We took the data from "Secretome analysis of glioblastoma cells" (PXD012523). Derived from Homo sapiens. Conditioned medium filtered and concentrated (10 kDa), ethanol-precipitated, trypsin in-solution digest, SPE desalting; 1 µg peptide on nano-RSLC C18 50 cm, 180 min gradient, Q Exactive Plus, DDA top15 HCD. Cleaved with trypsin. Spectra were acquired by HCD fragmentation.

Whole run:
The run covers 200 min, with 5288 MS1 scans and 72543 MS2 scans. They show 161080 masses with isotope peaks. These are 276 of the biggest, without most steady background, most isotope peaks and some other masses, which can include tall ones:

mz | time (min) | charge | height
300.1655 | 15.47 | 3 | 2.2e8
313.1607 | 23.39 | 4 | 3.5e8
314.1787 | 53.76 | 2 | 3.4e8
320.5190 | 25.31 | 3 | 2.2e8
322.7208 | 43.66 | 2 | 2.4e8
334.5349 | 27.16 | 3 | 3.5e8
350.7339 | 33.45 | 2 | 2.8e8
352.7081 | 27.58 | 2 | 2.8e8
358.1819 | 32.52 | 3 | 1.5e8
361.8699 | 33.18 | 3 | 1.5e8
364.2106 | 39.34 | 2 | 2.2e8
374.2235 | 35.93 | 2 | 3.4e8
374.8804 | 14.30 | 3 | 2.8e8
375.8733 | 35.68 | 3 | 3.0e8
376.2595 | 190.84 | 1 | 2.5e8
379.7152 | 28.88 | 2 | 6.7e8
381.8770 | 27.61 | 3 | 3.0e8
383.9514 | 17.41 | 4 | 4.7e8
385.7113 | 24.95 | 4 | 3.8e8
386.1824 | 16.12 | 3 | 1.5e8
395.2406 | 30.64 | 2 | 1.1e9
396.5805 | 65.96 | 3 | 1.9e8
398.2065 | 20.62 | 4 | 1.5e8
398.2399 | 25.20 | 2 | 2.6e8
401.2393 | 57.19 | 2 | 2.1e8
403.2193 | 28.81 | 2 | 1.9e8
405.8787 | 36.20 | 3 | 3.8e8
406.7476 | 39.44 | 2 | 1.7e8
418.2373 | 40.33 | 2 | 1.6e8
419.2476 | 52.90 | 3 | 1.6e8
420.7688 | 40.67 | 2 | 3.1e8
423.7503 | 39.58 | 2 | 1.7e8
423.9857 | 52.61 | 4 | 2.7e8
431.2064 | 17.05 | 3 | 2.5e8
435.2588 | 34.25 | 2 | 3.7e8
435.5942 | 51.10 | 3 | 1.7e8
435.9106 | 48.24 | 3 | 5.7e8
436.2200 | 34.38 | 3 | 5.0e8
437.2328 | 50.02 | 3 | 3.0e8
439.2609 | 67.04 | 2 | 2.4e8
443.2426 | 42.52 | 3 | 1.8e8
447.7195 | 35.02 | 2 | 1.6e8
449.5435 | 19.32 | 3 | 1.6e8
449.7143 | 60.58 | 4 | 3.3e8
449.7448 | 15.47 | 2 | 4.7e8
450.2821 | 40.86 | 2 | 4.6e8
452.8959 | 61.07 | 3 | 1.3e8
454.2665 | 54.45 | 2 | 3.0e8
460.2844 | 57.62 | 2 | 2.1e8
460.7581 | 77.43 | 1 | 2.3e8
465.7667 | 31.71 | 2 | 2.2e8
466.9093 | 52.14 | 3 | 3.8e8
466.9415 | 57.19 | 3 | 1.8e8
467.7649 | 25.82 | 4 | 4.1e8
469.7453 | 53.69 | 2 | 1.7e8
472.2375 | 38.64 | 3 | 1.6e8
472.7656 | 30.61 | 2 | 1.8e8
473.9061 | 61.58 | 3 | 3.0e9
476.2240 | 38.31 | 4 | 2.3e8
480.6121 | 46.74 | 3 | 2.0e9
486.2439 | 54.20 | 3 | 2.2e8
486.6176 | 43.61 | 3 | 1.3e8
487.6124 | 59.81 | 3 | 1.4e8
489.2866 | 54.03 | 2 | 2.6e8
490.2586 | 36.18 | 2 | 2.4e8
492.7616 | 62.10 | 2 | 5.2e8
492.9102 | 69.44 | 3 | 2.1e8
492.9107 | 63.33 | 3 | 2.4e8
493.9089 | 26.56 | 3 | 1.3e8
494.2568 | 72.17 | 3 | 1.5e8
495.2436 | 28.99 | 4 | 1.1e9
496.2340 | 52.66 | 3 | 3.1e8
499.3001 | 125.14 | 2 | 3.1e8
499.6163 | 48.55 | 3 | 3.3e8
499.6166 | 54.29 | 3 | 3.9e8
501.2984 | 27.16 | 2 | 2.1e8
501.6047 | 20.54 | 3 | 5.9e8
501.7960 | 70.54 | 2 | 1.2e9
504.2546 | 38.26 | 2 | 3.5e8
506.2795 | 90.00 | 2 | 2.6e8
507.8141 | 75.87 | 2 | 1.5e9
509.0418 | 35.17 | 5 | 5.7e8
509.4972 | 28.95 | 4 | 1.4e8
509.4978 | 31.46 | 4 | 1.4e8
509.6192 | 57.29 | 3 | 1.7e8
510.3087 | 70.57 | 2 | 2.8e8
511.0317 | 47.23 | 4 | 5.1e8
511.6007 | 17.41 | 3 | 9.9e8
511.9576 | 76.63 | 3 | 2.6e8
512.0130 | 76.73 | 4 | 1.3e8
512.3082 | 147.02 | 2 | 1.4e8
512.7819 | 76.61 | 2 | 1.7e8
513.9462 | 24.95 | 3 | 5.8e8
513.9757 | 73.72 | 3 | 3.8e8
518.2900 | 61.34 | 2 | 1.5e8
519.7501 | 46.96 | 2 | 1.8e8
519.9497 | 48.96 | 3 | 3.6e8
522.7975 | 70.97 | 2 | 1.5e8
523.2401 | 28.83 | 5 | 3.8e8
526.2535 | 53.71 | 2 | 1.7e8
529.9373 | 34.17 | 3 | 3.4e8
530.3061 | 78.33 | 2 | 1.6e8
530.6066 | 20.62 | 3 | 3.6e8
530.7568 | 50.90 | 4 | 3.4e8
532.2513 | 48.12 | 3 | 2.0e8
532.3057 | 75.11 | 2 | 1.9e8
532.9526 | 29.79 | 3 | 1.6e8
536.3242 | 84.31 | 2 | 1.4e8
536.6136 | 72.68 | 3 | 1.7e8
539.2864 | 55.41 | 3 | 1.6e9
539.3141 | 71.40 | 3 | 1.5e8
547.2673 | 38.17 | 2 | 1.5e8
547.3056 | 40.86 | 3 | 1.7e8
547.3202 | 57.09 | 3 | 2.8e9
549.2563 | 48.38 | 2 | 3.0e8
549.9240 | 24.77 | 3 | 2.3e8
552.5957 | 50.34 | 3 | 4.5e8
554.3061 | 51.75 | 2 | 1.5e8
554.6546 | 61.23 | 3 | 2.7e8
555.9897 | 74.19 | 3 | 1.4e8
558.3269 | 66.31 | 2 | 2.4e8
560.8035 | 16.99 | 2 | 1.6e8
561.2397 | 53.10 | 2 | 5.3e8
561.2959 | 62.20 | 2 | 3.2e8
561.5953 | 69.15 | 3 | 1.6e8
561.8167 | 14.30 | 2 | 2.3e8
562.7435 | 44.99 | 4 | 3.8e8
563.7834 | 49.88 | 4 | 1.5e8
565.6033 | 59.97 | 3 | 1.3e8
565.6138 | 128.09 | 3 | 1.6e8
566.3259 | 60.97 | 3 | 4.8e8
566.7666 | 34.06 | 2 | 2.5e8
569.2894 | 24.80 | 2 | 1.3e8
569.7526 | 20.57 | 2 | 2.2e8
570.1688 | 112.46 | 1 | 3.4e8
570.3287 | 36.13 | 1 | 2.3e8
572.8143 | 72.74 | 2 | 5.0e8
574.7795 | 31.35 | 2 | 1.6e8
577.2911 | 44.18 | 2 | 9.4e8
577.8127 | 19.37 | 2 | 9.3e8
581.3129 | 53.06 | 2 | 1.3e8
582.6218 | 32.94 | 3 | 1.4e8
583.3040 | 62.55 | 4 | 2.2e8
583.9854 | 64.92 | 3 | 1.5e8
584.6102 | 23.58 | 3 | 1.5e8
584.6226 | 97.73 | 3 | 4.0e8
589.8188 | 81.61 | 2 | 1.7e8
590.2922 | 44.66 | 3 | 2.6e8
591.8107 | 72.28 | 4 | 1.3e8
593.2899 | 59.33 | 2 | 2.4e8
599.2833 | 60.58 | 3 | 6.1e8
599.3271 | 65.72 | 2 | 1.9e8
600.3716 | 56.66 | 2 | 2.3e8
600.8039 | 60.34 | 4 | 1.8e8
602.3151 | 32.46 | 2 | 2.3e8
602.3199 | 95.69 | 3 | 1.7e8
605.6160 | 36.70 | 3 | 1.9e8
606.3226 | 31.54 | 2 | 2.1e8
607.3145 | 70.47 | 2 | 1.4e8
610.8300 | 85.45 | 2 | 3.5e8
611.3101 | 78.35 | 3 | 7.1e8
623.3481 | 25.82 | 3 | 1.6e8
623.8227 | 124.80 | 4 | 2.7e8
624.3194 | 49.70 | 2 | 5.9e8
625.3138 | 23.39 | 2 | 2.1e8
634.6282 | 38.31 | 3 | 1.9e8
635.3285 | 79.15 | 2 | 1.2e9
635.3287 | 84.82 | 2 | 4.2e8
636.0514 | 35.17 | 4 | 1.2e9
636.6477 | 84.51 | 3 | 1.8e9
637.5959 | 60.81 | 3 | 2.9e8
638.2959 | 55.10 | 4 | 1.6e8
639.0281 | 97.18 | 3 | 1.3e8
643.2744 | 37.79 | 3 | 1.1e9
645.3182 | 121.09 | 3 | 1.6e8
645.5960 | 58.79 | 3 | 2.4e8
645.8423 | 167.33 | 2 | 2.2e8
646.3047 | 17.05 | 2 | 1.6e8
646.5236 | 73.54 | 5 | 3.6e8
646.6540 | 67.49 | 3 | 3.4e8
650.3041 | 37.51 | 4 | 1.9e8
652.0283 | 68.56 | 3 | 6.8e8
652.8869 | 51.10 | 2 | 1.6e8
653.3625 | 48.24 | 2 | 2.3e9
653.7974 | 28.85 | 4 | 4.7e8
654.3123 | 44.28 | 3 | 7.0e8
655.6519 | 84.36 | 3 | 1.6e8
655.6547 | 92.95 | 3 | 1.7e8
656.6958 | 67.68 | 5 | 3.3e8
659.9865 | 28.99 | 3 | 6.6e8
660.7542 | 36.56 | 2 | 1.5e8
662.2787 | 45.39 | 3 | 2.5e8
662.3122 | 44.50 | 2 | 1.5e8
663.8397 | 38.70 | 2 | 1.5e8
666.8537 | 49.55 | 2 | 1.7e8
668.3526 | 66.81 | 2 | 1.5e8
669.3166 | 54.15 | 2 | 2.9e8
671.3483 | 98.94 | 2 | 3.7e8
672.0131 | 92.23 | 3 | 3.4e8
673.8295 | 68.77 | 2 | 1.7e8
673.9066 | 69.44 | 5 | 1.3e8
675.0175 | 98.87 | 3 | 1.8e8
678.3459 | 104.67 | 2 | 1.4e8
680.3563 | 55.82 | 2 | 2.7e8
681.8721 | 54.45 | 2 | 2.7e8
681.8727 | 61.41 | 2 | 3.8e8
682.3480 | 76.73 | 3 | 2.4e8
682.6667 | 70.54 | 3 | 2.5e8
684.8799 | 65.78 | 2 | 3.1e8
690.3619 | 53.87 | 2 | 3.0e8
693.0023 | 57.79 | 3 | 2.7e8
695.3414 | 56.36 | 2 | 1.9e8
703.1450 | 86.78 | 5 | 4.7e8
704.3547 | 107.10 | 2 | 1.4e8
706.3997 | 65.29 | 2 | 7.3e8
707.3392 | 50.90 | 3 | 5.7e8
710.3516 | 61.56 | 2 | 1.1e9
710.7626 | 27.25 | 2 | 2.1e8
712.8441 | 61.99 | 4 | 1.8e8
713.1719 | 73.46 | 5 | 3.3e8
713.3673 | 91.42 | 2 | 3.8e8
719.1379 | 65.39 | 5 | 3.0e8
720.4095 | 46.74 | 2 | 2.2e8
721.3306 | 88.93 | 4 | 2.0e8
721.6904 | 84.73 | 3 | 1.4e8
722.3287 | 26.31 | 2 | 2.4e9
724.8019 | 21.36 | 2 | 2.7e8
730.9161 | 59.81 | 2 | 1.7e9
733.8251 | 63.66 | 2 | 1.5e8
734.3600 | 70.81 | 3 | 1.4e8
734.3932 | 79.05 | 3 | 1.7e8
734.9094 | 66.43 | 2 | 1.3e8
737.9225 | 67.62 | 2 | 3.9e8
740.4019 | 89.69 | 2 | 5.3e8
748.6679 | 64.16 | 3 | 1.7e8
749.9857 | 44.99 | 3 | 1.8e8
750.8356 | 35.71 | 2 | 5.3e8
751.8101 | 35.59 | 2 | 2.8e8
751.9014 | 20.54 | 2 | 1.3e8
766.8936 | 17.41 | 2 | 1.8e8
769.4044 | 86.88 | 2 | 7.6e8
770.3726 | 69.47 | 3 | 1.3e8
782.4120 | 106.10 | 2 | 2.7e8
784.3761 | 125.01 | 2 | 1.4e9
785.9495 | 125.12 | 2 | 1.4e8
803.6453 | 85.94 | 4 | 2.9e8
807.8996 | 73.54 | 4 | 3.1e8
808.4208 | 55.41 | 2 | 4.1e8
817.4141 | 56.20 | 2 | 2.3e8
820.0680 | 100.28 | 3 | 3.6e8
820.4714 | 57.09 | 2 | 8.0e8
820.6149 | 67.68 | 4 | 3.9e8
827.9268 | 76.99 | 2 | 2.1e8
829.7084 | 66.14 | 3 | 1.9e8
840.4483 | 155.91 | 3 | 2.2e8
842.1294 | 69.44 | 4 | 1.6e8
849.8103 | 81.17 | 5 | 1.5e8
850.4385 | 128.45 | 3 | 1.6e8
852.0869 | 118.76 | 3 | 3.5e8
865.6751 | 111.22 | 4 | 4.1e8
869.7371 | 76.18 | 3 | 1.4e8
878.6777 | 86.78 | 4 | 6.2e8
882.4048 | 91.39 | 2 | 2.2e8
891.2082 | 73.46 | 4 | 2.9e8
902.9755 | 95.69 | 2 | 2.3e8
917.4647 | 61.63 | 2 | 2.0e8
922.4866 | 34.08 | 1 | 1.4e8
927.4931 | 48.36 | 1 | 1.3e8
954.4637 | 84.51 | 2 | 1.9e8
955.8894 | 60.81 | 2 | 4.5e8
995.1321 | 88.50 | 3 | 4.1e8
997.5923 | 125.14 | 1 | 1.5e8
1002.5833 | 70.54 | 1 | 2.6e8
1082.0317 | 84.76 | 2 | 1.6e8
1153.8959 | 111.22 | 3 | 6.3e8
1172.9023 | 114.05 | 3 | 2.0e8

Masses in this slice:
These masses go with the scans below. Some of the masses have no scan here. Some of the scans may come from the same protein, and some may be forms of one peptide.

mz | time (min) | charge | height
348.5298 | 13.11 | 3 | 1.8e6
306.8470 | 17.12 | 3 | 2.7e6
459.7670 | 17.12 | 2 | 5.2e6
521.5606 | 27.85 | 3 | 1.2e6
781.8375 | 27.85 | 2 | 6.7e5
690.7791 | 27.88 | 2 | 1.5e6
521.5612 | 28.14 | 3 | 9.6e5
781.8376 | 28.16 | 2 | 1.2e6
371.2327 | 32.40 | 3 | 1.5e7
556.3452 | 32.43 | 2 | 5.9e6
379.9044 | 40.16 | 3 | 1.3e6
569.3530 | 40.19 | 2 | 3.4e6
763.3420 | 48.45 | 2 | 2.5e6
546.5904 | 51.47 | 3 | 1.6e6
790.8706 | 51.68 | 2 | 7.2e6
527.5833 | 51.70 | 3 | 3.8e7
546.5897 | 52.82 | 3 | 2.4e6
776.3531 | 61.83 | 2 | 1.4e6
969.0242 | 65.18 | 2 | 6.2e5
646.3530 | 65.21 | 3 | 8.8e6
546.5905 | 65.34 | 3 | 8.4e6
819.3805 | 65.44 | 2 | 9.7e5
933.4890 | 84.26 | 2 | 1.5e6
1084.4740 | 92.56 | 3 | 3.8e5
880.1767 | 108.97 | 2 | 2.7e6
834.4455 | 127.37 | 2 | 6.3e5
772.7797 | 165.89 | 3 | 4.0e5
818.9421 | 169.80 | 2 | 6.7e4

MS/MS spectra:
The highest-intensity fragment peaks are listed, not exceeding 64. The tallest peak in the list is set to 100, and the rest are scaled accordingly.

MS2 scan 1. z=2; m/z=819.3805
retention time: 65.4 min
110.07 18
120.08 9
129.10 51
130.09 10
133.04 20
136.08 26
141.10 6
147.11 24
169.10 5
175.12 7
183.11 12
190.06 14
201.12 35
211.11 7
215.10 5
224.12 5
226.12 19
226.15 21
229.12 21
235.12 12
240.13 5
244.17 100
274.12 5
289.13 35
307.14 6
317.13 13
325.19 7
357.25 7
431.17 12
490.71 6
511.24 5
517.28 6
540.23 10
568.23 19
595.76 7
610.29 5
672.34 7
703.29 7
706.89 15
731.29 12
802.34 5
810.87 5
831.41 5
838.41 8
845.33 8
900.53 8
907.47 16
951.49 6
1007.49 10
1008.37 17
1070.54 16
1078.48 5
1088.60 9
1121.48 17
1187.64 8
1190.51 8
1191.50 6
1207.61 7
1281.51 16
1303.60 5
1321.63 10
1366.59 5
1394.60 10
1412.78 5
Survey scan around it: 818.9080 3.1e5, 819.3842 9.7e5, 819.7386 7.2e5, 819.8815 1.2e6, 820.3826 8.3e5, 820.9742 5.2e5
What each peak is: 147.11 y1; 244.17 y2; 357.25 y3; 517.28 y4; 907.47 y8; 1070.54 y9; 1321.63 y11; 317.13 b2; 431.17 b3; 568.23 b4; 731.29 b5; 1121.48 b9; 1281.51 b10; 1394.60 b11; 129.10 y1-H2O; 130.09 y1-NH3; 226.15 y2-H2O; 190.06 a1; 289.13 a2; 540.23 a4; 810.87 precursor-NH3++; 274.12 int LC[+57.0215]; 110.07 immonium H; 133.04 immonium C(cam); 136.08 immonium Y
Putative peptide: [+57.0215]-C[+57.0215]VNHYGGYLC[+57.0215]LPK [0.70]

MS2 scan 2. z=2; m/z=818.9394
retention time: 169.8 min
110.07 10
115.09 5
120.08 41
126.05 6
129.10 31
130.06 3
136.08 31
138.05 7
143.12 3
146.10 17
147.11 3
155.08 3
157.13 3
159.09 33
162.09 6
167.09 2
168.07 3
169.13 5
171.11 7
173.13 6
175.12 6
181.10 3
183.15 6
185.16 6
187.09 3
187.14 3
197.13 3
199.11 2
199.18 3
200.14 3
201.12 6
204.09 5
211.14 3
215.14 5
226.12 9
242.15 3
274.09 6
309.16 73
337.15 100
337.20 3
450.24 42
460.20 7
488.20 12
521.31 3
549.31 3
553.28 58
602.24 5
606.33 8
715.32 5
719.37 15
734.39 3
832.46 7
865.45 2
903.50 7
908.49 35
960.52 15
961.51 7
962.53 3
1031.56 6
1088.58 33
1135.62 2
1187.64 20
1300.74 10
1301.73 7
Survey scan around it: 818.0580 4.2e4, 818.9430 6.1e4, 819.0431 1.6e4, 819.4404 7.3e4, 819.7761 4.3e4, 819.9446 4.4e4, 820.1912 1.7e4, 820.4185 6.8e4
What each peak is: 147.11 y1; 719.37 y6; 832.46 y7; 903.50 y8; 960.52 y9; 1031.56 y10; 1088.58 y11; 1187.64 y12; 1300.74 y13; 337.15 b2; 450.24 b3; 549.31 b4; 606.33 b5; 734.39 b7; 129.10 y1-H2O; 162.09 a1; 309.16 a2; 521.31 a4; 143.12 int IG-CO; 171.11 int IG; 242.15 int GAI; 120.08 immonium F; 136.08 immonium Y
Putative peptide: [+26.0157]-YFLVGAGAIGC[+57.0215]ELLK [0.90]

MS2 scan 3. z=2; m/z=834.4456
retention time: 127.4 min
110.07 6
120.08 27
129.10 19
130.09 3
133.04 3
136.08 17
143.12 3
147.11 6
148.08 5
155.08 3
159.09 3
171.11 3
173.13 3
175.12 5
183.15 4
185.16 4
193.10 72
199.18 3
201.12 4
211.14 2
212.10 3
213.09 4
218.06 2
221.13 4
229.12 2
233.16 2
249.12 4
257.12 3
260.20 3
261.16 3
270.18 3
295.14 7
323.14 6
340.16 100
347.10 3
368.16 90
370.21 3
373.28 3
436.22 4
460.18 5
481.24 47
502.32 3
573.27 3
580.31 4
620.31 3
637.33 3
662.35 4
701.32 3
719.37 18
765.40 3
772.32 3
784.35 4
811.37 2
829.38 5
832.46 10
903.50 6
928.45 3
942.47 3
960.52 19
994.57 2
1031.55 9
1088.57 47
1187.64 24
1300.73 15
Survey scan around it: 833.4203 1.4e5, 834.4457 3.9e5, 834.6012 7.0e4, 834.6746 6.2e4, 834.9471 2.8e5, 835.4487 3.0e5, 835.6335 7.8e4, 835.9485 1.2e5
Compared with scan 2, the neutral mass is about 31.01 Da heavier. The peaks in common include that scan's y6, y7, y8, y9, y10, y11, y12 and y13. Shifted by that mass: that scan's b2 to 368.16, b3 to 481.24, b4 to 580.31, b5 to 637.33, b7 to 765.40.
What each peak is: 147.11 y1; 260.20 y2; 373.28 y3; 502.32 y4; 662.35 y5; 719.37 y6; 832.46 y7; 903.50 y8; 960.52 y9; 1031.55 y10; 1088.57 y11; 1187.64 y12; 1300.73 y13; 368.16 b2; 481.24 b3; 580.31 b4; 637.33 b5; 765.40 b7; 129.10 y1-H2O; 130.09 y1-NH3; 193.10 a1; 340.16 a2; 143.12 int IG-CO; 171.11 int IG; 218.06 int GC[+57.0215]; 233.16 int FL-CO; 257.12 int GAGA; 261.16 int FL; 270.18 int LVG; 347.10 int GC[+57.0215]E; 460.18 int IGC[+57.0215]E; 120.08 immonium F; 133.04 immonium C(cam); 136.08 immonium Y
Putative peptide: [+57.0215]-YFLVGAGAIGC[+57.0215]ELLK [0.70]

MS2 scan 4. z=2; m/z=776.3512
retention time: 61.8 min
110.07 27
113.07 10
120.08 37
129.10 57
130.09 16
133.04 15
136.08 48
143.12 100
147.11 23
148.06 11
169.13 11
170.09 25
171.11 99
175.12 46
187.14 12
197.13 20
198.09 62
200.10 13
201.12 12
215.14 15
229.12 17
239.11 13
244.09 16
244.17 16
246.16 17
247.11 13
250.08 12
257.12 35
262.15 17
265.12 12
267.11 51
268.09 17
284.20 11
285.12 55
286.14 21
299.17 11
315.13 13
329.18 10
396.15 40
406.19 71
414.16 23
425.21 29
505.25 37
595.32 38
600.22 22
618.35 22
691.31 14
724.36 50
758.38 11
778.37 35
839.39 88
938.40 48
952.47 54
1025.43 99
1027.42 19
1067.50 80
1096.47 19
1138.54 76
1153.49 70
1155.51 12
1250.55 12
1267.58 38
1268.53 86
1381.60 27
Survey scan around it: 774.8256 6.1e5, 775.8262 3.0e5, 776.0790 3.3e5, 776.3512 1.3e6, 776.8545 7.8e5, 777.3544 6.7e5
What each peak is: 175.12 y1; 262.15 y2; 425.21 y3; 595.32 y5; 724.36 y6; 839.39 y7; 952.47 y8; 1067.50 y9; 1138.54 y10; 1267.58 y11; 198.09 b2; 285.12 b3; 600.22 b6; 1250.55 y11-NH3; 267.11 b3-H2O; 268.09 b3-NH3; 396.15 b4-H2O; 113.07 a1; 170.09 a2; 257.12 a3; 143.12 int GL-CO; 171.11 int GL; 201.12 int DI-CO; 229.12 int DI; 136.08 immonium Y
Putative peptide: [+26.0157]-NGSEADIDEGLYSR [0.90]

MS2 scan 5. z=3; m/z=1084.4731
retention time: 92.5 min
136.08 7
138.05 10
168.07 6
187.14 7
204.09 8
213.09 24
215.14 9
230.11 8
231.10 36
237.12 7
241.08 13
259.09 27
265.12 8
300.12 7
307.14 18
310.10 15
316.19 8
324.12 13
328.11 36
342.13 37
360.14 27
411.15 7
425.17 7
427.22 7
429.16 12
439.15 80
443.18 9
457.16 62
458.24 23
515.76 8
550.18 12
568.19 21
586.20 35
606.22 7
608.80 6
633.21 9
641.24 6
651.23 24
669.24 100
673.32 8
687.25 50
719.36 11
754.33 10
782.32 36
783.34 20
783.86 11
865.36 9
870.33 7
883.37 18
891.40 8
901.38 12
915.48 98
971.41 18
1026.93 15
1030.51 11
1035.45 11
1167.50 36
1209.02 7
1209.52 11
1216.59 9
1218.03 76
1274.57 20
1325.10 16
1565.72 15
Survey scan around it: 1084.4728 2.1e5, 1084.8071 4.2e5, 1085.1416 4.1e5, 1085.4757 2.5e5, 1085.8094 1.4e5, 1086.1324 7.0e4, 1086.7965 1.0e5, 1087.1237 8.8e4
What each peak is: 307.14 y2; 719.36 y5; 915.48 y7; 458.24 y7++; 1030.51 y8; 515.76 y8++; 1216.59 y9; 608.80 y9++; 673.32 y10++; 1565.72 y12; 891.40 y14++; 971.41 y15++; 1035.45 y16++; 1167.50 y18++; 1218.03 y19++; 1274.57 y20++; 1325.10 y21++; 1026.93 y16-NH3++; 1209.02 y19-H2O++; 1209.52 y19-NH3++; 328.11 b3-NH3; 457.16 b4-NH3; 586.20 b5-NH3; 687.25 b6-NH3; 901.38 b8-NH3; 187.14 int TI-CO; 213.09 int DP; 215.14 int TI; 230.11 int TQ; 231.10 int TE; 237.12 int TY-CO; 241.08 int EE-H2O; 259.09 int EE; 265.12 int TY; 316.19 int TIT; 342.13 int TEE-H2O; 360.14 int TEE; 136.08 immonium Y
Putative peptide: QDTEETITYTQC[+57.0215]TDGYEWDPVRQQC[+57.0215]K [0.98]

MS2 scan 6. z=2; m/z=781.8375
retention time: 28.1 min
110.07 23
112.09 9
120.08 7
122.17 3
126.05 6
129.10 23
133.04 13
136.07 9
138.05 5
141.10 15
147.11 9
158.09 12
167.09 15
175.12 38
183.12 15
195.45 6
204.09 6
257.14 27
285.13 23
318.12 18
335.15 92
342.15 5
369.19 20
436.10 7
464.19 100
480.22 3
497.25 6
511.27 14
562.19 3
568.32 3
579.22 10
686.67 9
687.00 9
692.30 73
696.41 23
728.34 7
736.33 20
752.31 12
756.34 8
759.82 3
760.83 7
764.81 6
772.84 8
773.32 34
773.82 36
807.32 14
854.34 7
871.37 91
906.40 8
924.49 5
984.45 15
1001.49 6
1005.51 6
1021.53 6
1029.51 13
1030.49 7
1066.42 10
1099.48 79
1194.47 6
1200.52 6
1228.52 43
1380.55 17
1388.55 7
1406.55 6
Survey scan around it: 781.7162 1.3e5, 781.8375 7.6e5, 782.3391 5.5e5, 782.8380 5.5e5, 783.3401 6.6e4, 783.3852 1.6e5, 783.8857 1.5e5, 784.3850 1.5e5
What each peak is: 175.12 y1; 335.15 y2; 464.19 y3; 579.22 y4; 692.30 y5; 807.32 y6; 906.40 y7; 1066.42 y8; 1194.47 y9; 1380.55 y11; 183.12 b1; 369.19 b3; 497.25 b4; 756.34 b6; 871.37 b7; 984.45 b8; 1099.48 b9; 1228.52 b10; 1388.55 b11; 158.09 y1-NH3; 318.12 y2-NH3; 562.19 y4-NH3; 480.22 b4-NH3; 854.34 b7-NH3; 728.34 a6; 772.84 precursor-H2O++; 773.32 precursor-NH3++; 112.09 immonium R-NH3; 133.04 immonium C(cam); 773.82 precursor-NH3++ M+1
Putative peptide: [+26.0157]-RGEQC[+57.0215]VDIDEC[+57.0215]R [0.85]

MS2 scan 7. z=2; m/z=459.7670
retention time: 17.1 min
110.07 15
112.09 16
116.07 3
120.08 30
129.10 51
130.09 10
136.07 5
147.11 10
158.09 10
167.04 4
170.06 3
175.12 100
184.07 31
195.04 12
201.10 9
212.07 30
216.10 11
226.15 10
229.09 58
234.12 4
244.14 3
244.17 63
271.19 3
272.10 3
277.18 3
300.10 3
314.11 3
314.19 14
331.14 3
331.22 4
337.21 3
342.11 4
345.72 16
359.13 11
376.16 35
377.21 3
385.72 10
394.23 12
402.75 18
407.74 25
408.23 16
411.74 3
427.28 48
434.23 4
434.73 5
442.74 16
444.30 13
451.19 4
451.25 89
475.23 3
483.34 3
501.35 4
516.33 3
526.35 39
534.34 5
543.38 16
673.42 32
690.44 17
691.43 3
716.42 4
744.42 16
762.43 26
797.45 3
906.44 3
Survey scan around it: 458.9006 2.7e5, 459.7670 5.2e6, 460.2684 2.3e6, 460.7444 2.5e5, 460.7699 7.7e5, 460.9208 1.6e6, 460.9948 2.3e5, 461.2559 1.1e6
What each peak is: 175.12 y1; 331.22 y2; 444.30 y3; 543.38 y4; 690.44 y5; 345.72 y5++; 402.75 y6++; 229.09 b2; 376.16 b3; 475.23 b4; 744.42 b6; 158.09 y1-NH3; 314.19 y2-NH3; 427.28 y3-NH3; 526.35 y4-NH3; 673.42 y5-NH3; 337.21 y5-NH3++; 394.23 y6-NH3++; 212.07 b2-NH3; 359.13 b3-NH3; 201.10 a2; 716.42 a6; 451.25 precursor-NH3++; 516.33 int FVIR; 112.09 immonium R-NH3; 120.08 immonium F
Putative peptide: NNFVIRR [0.99]

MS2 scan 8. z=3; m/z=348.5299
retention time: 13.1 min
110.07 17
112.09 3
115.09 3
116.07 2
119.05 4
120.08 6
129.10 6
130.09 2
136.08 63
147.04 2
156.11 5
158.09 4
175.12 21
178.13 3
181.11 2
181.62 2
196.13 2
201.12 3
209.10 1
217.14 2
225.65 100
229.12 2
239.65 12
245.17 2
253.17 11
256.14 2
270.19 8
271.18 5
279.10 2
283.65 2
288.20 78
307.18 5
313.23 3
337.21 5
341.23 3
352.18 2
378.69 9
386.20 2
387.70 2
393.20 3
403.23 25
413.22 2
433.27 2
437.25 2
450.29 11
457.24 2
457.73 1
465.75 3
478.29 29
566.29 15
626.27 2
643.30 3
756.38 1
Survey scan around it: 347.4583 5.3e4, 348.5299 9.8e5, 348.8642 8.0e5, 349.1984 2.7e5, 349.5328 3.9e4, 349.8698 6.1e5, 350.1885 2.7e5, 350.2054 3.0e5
What each peak is: 175.12 y1; 288.20 y2; 403.23 y3; 566.29 y4; 283.65 y4++; 352.18 y5++; 387.70 y6++; 270.19 b2; 341.23 b3; 478.29 b4; 239.65 b4++; 756.38 b6; 378.69 b6++; 158.09 y1-NH3; 271.18 y2-NH3; 386.20 y3-NH3; 253.17 b2-NH3; 313.23 a3; 450.29 a4; 181.11 int AH-CO; 201.12 int DI-CO; 209.10 int AH; 229.12 int DI; 279.10 int YD; 110.07 immonium H; 112.09 immonium R-NH3; 136.08 immonium Y
Putative peptide: RLAHYDIR [0.70] or RLAHYIDR [0.05]

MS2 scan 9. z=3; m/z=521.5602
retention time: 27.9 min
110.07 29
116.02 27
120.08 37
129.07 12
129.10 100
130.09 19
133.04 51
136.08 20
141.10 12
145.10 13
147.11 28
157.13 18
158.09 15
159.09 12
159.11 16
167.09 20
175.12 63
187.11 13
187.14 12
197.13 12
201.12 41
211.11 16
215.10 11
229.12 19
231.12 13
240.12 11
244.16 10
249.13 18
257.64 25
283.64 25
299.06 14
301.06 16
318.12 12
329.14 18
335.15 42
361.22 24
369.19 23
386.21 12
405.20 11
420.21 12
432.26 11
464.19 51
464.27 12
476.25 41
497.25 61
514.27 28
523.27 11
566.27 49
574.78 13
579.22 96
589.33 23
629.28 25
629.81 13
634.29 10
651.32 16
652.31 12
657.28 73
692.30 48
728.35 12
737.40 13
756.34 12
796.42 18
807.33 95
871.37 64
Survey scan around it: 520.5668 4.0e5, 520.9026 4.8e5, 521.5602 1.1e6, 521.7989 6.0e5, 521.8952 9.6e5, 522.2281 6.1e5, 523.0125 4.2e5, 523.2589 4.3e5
The same neutral mass as scan 6, in a different charge state and at about the same time. Recurring here: scan 6's b6, b7, y1, y2, y3, y4, y5 and y6.
What each peak is: 175.12 y1; 335.15 y2; 464.19 y3; 579.22 y4; 692.30 y5; 807.33 y6; 369.19 b3; 497.25 b4; 249.13 b4++; 657.28 b5; 329.14 b5++; 756.34 b6; 871.37 b7; 158.09 y1-NH3; 318.12 y2-NH3; 240.12 b4-H2O++; 629.28 a5; 728.35 a6; 187.11 int VD-CO; 201.12 int DI-CO; 215.10 int VD; 229.12 int DI; 133.04 immonium C(cam)
Putative peptide: [+26.0157]-RGEQC[+57.0215]VDIDEC[+57.0215]R [0.85]

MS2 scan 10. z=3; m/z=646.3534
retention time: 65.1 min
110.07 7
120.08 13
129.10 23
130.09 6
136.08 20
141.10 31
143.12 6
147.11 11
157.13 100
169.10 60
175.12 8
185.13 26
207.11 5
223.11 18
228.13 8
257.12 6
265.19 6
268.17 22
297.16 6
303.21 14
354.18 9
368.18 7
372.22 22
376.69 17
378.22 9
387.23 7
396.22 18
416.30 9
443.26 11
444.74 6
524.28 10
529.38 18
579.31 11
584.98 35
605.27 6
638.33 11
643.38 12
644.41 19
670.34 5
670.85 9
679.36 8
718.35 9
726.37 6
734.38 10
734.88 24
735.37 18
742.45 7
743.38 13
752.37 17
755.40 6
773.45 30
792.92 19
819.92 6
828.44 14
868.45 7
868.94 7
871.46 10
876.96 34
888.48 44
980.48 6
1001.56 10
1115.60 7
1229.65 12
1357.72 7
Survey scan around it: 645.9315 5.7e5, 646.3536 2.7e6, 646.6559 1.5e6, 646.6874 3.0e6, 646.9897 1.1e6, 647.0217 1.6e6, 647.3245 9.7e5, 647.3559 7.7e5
What each peak is: 147.11 y1; 303.21 y2; 416.30 y3; 529.38 y4; 265.19 y4++; 644.41 y5; 773.45 y6; 387.23 y6++; 888.48 y7; 444.74 y7++; 1001.56 y8; 1115.60 y9; 1229.65 y10; 1357.72 y11; 679.36 y11++; 743.38 y12++; 792.92 y13++; 828.44 y14++; 876.96 y15++; 584.98 y15+++; 185.13 b2; 129.10 y1-H2O; 130.09 y1-NH3; 378.22 y6-H2O++; 670.34 y11-H2O++; 670.85 y11-NH3++; 734.38 y12-H2O++; 734.88 y12-NH3++; 819.92 y14-NH3++; 868.45 y15-NH3++; 157.13 a2; 141.10 int PA-CO; 169.10 int PA; 228.13 int VQ; 257.12 int QQ; 268.17 int PAV; 396.22 int PAVQ; 524.28 int PAVQQ
Putative peptide: ALPAVQQNNLDEDLIRK [0.99]

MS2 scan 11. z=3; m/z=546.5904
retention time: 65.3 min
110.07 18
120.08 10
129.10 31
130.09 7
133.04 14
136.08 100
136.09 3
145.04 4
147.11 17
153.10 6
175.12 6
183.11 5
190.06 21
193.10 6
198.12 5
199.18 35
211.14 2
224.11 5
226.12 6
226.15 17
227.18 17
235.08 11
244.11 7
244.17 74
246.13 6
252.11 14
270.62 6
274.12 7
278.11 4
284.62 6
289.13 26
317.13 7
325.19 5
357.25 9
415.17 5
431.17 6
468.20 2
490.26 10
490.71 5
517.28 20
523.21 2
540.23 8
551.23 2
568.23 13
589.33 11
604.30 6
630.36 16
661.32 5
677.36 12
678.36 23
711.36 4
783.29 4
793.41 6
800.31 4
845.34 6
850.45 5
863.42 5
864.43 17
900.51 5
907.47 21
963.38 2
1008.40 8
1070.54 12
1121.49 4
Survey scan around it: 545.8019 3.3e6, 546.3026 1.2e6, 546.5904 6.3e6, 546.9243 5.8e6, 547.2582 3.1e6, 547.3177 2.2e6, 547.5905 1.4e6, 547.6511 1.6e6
What each peak is: 147.11 y1; 244.17 y2; 357.25 y3; 517.28 y4; 630.36 y5; 850.45 y7; 907.47 y8; 1070.54 y9; 604.30 y10++; 661.32 y11++; 317.13 b2; 431.17 b3; 568.23 b4; 284.62 b4++; 845.34 b7; 1008.40 b8; 1121.49 b9; 129.10 y1-H2O; 130.09 y1-NH3; 226.15 y2-H2O; 190.06 a1; 289.13 a2; 540.23 a4; 211.14 int LP; 224.11 int NH-CO; 246.13 int LC[+57.0215]-CO; 252.11 int NH; 274.12 int LC[+57.0215]; 278.11 int YGG; 415.17 int NHY; 110.07 immonium H; 133.04 immonium C(cam); 136.08 immonium Y
Putative peptide: [+57.0215]-C[+57.0215]VNHYGGYLC[+57.0215]LPK [0.75]

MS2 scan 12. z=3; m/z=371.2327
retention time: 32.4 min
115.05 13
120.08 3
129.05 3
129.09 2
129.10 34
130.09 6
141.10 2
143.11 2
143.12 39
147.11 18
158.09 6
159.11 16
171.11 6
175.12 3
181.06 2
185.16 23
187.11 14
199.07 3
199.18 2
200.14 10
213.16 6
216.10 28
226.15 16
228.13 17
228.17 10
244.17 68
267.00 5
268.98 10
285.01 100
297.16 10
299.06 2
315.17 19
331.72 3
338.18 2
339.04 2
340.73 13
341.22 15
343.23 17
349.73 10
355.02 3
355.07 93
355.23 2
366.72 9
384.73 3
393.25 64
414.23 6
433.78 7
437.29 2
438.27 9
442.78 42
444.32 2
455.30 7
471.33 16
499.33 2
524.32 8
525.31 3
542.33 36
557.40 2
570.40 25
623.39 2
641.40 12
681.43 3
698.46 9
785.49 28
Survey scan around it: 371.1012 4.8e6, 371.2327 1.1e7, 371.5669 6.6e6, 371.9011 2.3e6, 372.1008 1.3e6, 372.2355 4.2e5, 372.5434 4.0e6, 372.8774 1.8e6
What each peak is: 147.11 y1; 244.17 y2; 343.23 y3; 471.33 y4; 570.40 y5; 698.46 y6; 349.73 y6++; 785.49 y7; 393.25 y7++; 442.78 y8++; 499.33 y9++; 115.05 b2; 228.13 b3; 414.23 b5; 129.10 y1-H2O; 130.09 y1-NH3; 226.15 y2-H2O; 681.43 y6-NH3; 341.22 y6-NH3++; 384.73 y7-NH3++; 433.78 y8-H2O++; 200.14 a3; 297.16 int VSQ-H2O; 315.17 int VSQ; 455.30 int QVKV
Putative peptide: GGIVSQVKVPK [0.99]

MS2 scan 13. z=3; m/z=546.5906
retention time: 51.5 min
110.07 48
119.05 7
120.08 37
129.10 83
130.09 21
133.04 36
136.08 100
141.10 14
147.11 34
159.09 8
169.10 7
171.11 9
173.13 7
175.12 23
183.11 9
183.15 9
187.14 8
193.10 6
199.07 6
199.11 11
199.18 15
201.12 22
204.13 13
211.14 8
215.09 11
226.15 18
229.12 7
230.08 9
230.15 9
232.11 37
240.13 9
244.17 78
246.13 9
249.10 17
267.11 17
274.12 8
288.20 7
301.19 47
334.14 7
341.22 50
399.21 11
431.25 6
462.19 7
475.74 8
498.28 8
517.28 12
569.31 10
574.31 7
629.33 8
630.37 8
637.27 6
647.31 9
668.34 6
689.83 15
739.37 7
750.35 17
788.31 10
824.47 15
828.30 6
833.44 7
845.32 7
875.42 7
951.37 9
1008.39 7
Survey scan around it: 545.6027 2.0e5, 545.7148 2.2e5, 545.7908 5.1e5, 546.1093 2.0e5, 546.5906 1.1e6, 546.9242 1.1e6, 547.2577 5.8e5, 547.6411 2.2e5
What each peak is: 147.11 y1; 244.17 y2; 517.28 y4; 630.37 y5; 689.83 y11++; 739.37 y12++; 788.31 b6; 845.32 b7; 1008.39 b8; 129.10 y1-H2O; 130.09 y1-NH3; 226.15 y2-H2O; 828.30 b7-NH3; 133.04 a1; 232.11 a2; 110.07 immonium H; 136.08 immonium Y
Putative peptide: C[+57.0215]VNH[+57.0215]YGGYLC[+57.0215]LPK [0.65]

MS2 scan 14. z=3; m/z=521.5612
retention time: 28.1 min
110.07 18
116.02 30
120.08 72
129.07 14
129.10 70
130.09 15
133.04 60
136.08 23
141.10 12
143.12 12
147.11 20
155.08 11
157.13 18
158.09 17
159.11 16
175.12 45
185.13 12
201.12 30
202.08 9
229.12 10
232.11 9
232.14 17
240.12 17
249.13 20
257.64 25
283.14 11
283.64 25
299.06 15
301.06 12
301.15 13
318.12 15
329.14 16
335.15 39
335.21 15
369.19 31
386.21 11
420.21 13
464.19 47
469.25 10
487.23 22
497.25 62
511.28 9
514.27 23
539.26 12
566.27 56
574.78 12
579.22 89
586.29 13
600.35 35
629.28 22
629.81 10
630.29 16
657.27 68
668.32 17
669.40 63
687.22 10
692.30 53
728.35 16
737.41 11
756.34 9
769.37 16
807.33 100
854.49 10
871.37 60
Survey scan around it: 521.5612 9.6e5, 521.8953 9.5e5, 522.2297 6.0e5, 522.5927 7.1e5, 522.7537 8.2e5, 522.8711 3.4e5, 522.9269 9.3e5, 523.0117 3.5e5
Same neutral mass as scan 6, at another charge and at about the same time. The peaks in common include that scan's b6, b7, y1, y2, y3, y4, y5 and y6.
What each peak is: 175.12 y1; 335.15 y2; 464.19 y3; 579.22 y4; 692.30 y5; 807.33 y6; 369.19 b3; 497.25 b4; 249.13 b4++; 657.27 b5; 329.14 b5++; 756.34 b6; 871.37 b7; 158.09 y1-NH3; 318.12 y2-NH3; 240.12 b4-H2O++; 469.25 a4; 629.28 a5; 728.35 a6; 201.12 int DI-CO; 229.12 int DI; 133.04 immonium C(cam)
Putative peptide: [+26.0157]-RGEQC[+57.0215]VDIDEC[+57.0215]R [0.85]

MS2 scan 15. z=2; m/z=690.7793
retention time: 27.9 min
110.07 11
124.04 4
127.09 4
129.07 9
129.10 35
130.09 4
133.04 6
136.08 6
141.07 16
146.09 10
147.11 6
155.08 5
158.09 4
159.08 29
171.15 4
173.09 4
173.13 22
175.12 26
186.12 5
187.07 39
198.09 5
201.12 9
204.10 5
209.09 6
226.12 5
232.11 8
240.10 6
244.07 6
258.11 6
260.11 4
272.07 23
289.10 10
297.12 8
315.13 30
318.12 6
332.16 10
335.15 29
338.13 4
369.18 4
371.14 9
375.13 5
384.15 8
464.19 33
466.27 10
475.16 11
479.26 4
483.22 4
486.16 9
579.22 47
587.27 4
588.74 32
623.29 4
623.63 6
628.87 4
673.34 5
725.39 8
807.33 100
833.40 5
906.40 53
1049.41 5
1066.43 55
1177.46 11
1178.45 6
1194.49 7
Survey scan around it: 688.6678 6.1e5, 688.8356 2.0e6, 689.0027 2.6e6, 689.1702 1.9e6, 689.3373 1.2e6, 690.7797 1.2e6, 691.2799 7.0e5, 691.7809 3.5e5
Against scan 9, this peptide measures about 182.11 Da lighter. Recurring here: scan 9's y1, y2, y3, y4 and y6. Shifted by that mass: scan 9's b3 to 187.07 (b2 here), b4 to 315.13 (b3 here), b5 to 475.16 (b4 here).
What each peak is: 175.12 y1; 335.15 y2; 464.19 y3; 579.22 y4; 807.33 y6; 906.40 y7; 1066.43 y8; 1194.49 y9; 187.07 b2; 315.13 b3; 475.16 b4; 158.09 y1-NH3; 318.12 y2-NH3; 1177.46 y9-NH3; 588.74 y9-H2O++; 297.12 b3-H2O; 159.08 a2; 232.11 int C[+57.0215]V-CO; 240.10 int EQ-H2O; 258.11 int EQ; 260.11 int C[+57.0215]V; 289.10 int QC[+57.0215]; 375.13 int C[+57.0215]VD; 133.04 immonium C(cam)
Putative peptide: GEQC[+57.0215]VDIDEC[+57.0215]R [0.99]

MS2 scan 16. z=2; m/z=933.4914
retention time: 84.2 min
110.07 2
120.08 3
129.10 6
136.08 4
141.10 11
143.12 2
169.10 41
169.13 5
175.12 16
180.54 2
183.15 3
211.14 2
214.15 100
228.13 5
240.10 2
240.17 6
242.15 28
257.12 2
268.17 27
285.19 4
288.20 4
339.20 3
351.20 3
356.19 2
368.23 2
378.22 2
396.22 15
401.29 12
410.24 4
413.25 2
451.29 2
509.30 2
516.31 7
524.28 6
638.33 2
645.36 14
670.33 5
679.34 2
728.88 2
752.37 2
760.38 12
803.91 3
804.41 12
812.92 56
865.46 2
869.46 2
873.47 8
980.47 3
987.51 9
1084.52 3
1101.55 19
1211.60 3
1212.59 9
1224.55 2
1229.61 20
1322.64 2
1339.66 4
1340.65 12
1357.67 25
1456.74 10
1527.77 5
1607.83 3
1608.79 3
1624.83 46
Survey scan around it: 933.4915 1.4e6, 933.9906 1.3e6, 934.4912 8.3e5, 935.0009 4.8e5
What each peak is: 175.12 y1; 288.20 y2; 401.29 y3; 516.31 y4; 645.36 y5; 760.38 y6; 873.47 y7; 987.51 y8; 1101.55 y9; 1229.61 y10; 1357.67 y11; 679.34 y11++; 1456.74 y12; 728.88 y12++; 1527.77 y13; 1624.83 y14; 812.92 y14++; 869.46 y15++; 242.15 b2; 339.20 b3; 410.24 b4; 509.30 b5; 1084.52 y9-NH3; 1211.60 y10-H2O; 1212.59 y10-NH3; 1339.66 y11-H2O; 1340.65 y11-NH3; 670.33 y11-H2O++; 803.91 y14-H2O++; 804.41 y14-NH3++; 214.15 a2; 141.10 int PA-CO; 169.10 int PA; 183.15 int LP-CO; 211.14 int LP; 228.13 int VQ; 257.12 int QQ; 268.17 int PAV; 356.19 int VQQ; 396.22 int PAVQ; 524.28 int PAVQQ; 638.33 int PAVQQN
Putative peptide: [+57.0215]-ALPAVQQNNLDEDLIR [0.75]

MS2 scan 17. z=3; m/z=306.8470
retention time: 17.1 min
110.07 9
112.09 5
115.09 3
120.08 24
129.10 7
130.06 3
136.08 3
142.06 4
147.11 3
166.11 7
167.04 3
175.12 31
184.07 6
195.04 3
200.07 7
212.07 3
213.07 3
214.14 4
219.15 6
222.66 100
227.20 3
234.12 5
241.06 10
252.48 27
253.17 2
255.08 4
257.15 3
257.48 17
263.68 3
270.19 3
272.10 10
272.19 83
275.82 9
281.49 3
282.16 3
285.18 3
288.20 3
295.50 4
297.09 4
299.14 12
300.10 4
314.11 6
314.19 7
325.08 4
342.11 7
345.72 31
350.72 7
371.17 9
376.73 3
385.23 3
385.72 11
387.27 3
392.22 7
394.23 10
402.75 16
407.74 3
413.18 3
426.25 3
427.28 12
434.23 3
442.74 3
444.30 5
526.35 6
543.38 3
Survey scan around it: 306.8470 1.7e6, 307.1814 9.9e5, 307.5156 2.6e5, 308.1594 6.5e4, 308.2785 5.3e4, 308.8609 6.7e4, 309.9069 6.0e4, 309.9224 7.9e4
Same neutral mass as scan 7, in a different charge state and at about the same time. The peaks in common include that scan's y1, y3, y4, y5++ and y6++.
What each peak is: 175.12 y1; 166.11 y2++; 444.30 y3; 222.66 y3++; 543.38 y4; 272.19 y4++; 345.72 y5++; 402.75 y6++; 314.19 y2-NH3; 427.28 y3-NH3; 214.14 y3-NH3++; 526.35 y4-NH3; 263.68 y4-NH3++; 394.23 y6-NH3++; 212.07 b2-NH3; 270.19 int IR; 112.09 immonium R-NH3; 120.08 immonium F
Putative peptide: NNFVIRR [0.99]

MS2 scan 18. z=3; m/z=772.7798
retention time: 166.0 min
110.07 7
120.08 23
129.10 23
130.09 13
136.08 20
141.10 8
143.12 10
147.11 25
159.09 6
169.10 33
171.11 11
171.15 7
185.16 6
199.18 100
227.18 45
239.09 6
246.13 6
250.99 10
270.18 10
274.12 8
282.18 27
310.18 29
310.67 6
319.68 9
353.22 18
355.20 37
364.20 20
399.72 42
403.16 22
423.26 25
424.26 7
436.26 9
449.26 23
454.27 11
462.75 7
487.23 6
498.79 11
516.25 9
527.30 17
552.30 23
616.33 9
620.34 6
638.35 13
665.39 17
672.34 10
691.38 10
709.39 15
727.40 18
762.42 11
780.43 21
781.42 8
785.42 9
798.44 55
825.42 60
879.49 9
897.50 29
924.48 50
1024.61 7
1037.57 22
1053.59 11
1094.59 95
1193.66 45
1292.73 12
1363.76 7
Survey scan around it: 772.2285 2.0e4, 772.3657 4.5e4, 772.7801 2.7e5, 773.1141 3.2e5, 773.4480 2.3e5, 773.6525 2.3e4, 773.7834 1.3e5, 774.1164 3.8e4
What each peak is: 147.11 y1; 310.18 y2; 423.26 y3; 552.30 y4; 665.39 y5; 825.42 y6; 924.48 y7; 462.75 y7++; 1037.57 y8; 1094.59 y9; 1193.66 y10; 1292.73 y11; 1363.76 y12; 227.18 b2; 1024.61 b11; 129.10 y1-H2O; 130.09 y1-NH3; 638.35 y11-NH3++; 709.39 y13-NH3++; 199.18 a2; 141.10 int PA-CO; 143.12 int AV-CO; 169.10 int PA; 171.11 int AV; 246.13 int C[+57.0215]L-CO; 270.18 int AVV; 274.12 int C[+57.0215]L; 282.18 int IPA; 353.22 int PAIA; 403.16 int C[+57.0215]LE; 454.27 int PAIAT; 516.25 int C[+57.0215]LEL; 136.08 immonium Y
Putative peptide: IIPAIATTTAAVVGLVC[+57.0215]LELYK [0.99]

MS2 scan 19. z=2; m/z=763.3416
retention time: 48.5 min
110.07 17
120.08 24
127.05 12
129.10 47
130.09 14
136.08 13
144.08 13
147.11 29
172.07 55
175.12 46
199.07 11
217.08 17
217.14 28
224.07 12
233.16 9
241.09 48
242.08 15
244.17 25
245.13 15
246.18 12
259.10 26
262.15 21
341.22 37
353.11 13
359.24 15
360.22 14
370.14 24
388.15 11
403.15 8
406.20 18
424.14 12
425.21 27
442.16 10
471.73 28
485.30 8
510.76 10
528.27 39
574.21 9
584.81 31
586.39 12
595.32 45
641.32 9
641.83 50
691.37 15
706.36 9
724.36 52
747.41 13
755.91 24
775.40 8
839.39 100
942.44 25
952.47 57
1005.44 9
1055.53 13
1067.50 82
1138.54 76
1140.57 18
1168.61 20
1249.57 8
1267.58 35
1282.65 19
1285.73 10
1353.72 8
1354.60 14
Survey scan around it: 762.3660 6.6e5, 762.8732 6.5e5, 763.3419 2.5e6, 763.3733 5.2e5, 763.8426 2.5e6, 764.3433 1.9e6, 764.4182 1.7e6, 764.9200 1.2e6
Relative to scan 4, this peptide measures about 26.02 Da lighter. The peaks in common include that scan's y3, y5, y6, y7, y8, y9, y10 and y11. Shifted by that mass: scan 4's b2 to 172.07, b3 to 259.10, b6 to 574.21.
What each peak is: 175.12 y1; 262.15 y2; 425.21 y3; 595.32 y5; 724.36 y6; 839.39 y7; 952.47 y8; 1067.50 y9; 1138.54 y10; 1267.58 y11; 1354.60 y12; 172.07 b2; 259.10 b3; 388.15 b4; 574.21 b6; 706.36 y6-H2O; 1249.57 y11-H2O; 241.09 b3-H2O; 242.08 b3-NH3; 370.14 b4-H2O; 442.16 b5-NH3; 144.08 a2; 199.07 int SE-H2O; 217.08 int SE; 403.15 int SEAD; 136.08 immonium Y
Putative peptide: NGSEADIDEGLYSR [0.99]

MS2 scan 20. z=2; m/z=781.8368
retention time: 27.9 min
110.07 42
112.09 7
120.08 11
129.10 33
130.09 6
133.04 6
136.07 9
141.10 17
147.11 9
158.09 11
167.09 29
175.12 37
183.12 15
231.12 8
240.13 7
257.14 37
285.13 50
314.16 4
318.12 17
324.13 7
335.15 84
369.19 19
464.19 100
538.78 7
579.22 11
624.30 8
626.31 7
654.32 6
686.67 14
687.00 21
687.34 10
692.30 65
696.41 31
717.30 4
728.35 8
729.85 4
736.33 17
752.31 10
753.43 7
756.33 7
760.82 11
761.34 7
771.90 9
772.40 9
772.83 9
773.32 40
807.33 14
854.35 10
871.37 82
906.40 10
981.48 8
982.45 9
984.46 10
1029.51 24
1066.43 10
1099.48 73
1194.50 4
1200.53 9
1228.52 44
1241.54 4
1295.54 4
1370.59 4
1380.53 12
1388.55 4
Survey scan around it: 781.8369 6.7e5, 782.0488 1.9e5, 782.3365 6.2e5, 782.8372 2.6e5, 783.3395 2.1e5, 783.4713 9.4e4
The same neutral mass as scan 9, in a different charge state and at about the same time. The peaks in common include scan 9's b6, b7, y1, y2, y3, y4, y5 and y6.
What each peak is: 175.12 y1; 335.15 y2; 464.19 y3; 579.22 y4; 692.30 y5; 807.33 y6; 906.40 y7; 1066.43 y8; 1194.50 y9; 1380.53 y11; 183.12 b1; 369.19 b3; 756.33 b6; 871.37 b7; 984.46 b8; 1099.48 b9; 1228.52 b10; 1388.55 b11; 158.09 y1-NH3; 318.12 y2-NH3; 854.35 b7-NH3; 728.35 a6; 1200.53 a10; 772.83 precursor-H2O++; 773.32 precursor-NH3++; 112.09 immonium R-NH3; 133.04 immonium C(cam)
Putative peptide: [+26.0157]-RGEQC[+57.0215]VDIDEC[+57.0215]R [0.85]

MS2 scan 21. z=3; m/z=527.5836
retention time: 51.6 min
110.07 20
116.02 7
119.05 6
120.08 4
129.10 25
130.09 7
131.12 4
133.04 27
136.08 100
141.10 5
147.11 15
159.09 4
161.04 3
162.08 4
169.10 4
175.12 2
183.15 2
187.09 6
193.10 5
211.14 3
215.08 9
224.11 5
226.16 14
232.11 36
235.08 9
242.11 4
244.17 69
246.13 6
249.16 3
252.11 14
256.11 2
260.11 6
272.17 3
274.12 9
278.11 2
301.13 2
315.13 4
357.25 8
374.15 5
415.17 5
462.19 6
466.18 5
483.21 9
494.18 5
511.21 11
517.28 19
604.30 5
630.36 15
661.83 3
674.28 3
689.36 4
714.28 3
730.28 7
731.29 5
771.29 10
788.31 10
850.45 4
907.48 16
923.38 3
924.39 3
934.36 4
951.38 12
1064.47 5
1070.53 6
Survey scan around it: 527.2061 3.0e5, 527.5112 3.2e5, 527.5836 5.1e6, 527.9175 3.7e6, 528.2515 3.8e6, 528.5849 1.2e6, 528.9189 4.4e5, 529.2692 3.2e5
What each peak is: 147.11 y1; 244.17 y2; 357.25 y3; 517.28 y4; 630.36 y5; 850.45 y7; 907.48 y8; 1070.53 y9; 604.30 y10++; 260.11 b2; 374.15 b3; 511.21 b4; 256.11 b4++; 731.29 b6; 788.31 b7; 951.38 b8; 1064.47 b9; 129.10 y1-H2O; 130.09 y1-NH3; 226.16 y2-H2O; 494.18 b4-NH3; 771.29 b7-NH3; 934.36 b8-NH3; 133.04 a1; 232.11 a2; 483.21 a4; 923.38 a8; 183.15 int LP-CO; 211.14 int LP; 224.11 int NH-CO; 246.13 int LC[+57.0215]-CO; 252.11 int NH; 274.12 int LC[+57.0215]; 278.11 int YGG; 301.13 int HY; 415.17 int NHY; 110.07 immonium H; 136.08 immonium Y; 924.39 a8 M+1
Putative peptide: C[+57.0215]VNHYGGYLC[+57.0215]LPK [0.99]

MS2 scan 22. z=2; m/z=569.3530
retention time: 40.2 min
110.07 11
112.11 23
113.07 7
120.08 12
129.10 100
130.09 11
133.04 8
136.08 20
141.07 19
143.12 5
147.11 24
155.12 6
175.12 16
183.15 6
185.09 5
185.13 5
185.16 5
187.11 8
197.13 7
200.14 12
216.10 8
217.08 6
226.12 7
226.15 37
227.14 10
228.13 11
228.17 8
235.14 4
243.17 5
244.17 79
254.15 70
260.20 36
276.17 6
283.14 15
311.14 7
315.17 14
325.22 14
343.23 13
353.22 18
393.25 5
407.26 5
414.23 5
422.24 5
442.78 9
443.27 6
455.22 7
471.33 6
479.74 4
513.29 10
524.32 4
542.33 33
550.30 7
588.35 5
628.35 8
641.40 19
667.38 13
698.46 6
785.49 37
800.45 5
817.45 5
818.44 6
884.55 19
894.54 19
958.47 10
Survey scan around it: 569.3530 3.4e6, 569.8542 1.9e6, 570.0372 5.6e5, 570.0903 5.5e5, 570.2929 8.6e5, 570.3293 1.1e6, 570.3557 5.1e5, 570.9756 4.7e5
Against scan 12, the neutral mass is about 26.02 Da heavier. Shared peaks include scan 12's y1, y2, y3, y4, y6, y7, y7++ and y8++. Moved by the same mass: scan 12's b2 to 141.07, b3 to 254.15.
What each peak is: 147.11 y1; 244.17 y2; 343.23 y3; 471.33 y4; 698.46 y6; 785.49 y7; 393.25 y7++; 884.55 y8; 442.78 y8++; 141.07 b2; 254.15 b3; 353.22 b4; 667.38 b7; 894.54 b9; 129.10 y1-H2O; 130.09 y1-NH3; 227.14 y2-NH3; 325.22 y3-H2O; 422.24 b5-H2O; 550.30 b6-H2O; 113.07 a2; 226.15 a3; 187.11 int VS; 197.13 int VP; 200.14 int QV-CO; 216.10 int SQ; 228.13 int QV; 228.17 int VK; 315.17 int VSQ; 414.23 int VSQV
Putative peptide: [+26.0157]-GGIVSQVKVPK [0.85]

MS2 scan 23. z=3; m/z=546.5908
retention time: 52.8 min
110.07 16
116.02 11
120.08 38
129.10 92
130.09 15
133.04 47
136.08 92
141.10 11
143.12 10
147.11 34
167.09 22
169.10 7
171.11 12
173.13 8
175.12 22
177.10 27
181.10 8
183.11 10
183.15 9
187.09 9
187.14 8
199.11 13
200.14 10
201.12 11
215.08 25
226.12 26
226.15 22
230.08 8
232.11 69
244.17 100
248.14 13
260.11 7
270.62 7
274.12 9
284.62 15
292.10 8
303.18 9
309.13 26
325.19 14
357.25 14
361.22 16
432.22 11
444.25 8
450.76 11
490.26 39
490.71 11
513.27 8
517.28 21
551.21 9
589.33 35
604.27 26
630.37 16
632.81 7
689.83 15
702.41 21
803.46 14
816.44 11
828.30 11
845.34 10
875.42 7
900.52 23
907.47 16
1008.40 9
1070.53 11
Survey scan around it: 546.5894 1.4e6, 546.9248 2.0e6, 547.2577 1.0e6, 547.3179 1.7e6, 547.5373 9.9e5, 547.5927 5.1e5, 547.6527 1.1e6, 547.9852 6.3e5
Compared with scan 21, the neutral mass is about 57.02 Da heavier. Recurring here: that scan's b2, y1, y2, y3, y4, y5, y8 and y9. Moved by the same mass, divided by the ion's charge: scan 21's b4++ to 284.62, b7 to 845.34, b8 to 1008.40, y10++ to 632.81.
What each peak is: 147.11 y1; 244.17 y2; 357.25 y3; 517.28 y4; 630.37 y5; 907.47 y8; 1070.53 y9; 632.81 y10++; 689.83 y11++; 260.11 b2; 284.62 b4++; 845.34 b7; 1008.40 b8; 129.10 y1-H2O; 130.09 y1-NH3; 226.15 y2-H2O; 551.21 b4-NH3; 828.30 b7-NH3; 133.04 a1; 232.11 a2; 274.12 int LC[+57.0215]; 309.13 int NH[+57.0215]; 110.07 immonium H; 136.08 immonium Y
Putative peptide: C[+57.0215]VNH[+57.0215]YGGYLC[+57.0215]LPK [0.90]

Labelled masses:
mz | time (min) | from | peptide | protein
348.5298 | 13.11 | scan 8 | RLAHYDIR (uncertain) | -
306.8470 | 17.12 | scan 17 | NNFVIRR | EFEMP1
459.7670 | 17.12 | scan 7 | NNFVIRR | EFEMP1
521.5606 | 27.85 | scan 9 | [+26.0157]-RGEQC[+57.0215]VDIDEC[+57.0215]R | a variant or close relative of EFEMP1
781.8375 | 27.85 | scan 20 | [+26.0157]-RGEQC[+57.0215]VDIDEC[+57.0215]R | a variant or close relative of EFEMP1
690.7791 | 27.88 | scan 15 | GEQC[+57.0215]VDIDEC[+57.0215]R | a variant or close relative of EFEMP1
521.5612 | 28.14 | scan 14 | [+26.0157]-RGEQC[+57.0215]VDIDEC[+57.0215]R | a variant or close relative of EFEMP1
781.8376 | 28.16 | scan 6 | [+26.0157]-RGEQC[+57.0215]VDIDEC[+57.0215]R | a variant or close relative of EFEMP1
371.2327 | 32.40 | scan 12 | GGIVSQVKVPK | UBA1
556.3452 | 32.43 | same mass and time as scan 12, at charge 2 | GGIVSQVKVPK | UBA1
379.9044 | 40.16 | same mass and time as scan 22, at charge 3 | [+26.0157]-GGIVSQVKVPK | UBA1
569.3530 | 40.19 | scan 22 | [+26.0157]-GGIVSQVKVPK | UBA1
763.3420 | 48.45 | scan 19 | NGSEADIDEGLYSR | UBA1
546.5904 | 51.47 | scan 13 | C[+57.0215]VNH[+57.0215]YGGYLC[+57.0215]LPK (uncertain) | EFEMP1, if the peptide is right
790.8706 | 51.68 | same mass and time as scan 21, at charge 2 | C[+57.0215]VNHYGGYLC[+57.0215]LPK | EFEMP1
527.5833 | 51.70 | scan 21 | C[+57.0215]VNHYGGYLC[+57.0215]LPK | EFEMP1
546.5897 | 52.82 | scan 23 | C[+57.0215]VNH[+57.0215]YGGYLC[+57.0215]LPK | EFEMP1
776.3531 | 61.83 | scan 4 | [+26.0157]-NGSEADIDEGLYSR | UBA1
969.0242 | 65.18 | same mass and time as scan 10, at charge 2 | ALPAVQQNNLDEDLIRK | UBA1
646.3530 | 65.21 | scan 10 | ALPAVQQNNLDEDLIRK | UBA1
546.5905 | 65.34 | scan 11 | [+57.0215]-C[+57.0215]VNHYGGYLC[+57.0215]LPK (uncertain) | EFEMP1, if the peptide is right
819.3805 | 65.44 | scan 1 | [+57.0215]-C[+57.0215]VNHYGGYLC[+57.0215]LPK (uncertain) | EFEMP1, if the peptide is right
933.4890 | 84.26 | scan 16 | [+57.0215]-ALPAVQQNNLDEDLIR (uncertain) | UBA1, if the peptide is right
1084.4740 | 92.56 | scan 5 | QDTEETITYTQC[+57.0215]TDGYEWDPVRQQC[+57.0215]K | EFEMP1
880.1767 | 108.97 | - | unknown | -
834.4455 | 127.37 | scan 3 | [+57.0215]-YFLVGAGAIGC[+57.0215]ELLK (uncertain) | UBA1, if the peptide is right
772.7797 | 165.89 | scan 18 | IIPAIATTTAAVVGLVC[+57.0215]LELYK | UBA1
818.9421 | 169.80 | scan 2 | [+26.0157]-YFLVGAGAIGC[+57.0215]ELLK | UBA1

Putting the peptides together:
- Scans 2, 4, 10, 12, 18, 19 and 22: 5 peptides of Ubiquitin-like modifier-activating enzyme 1 (UBA1, P22314). These scans cover residues 44-57, 289-299, 369-385, 471-485 and 890-911 of its 1058 residues. Scans 3 and 16 may belong here too.
- Scans 5, 6, 7, 9, 14, 15, 17, 20, 21 and 23: 5 peptides of EGF-containing fibulin-like extracellular matrix protein 1 (EFEMP1, Q12805) or of its close relatives. Scans 1, 11 and 13 may belong here too.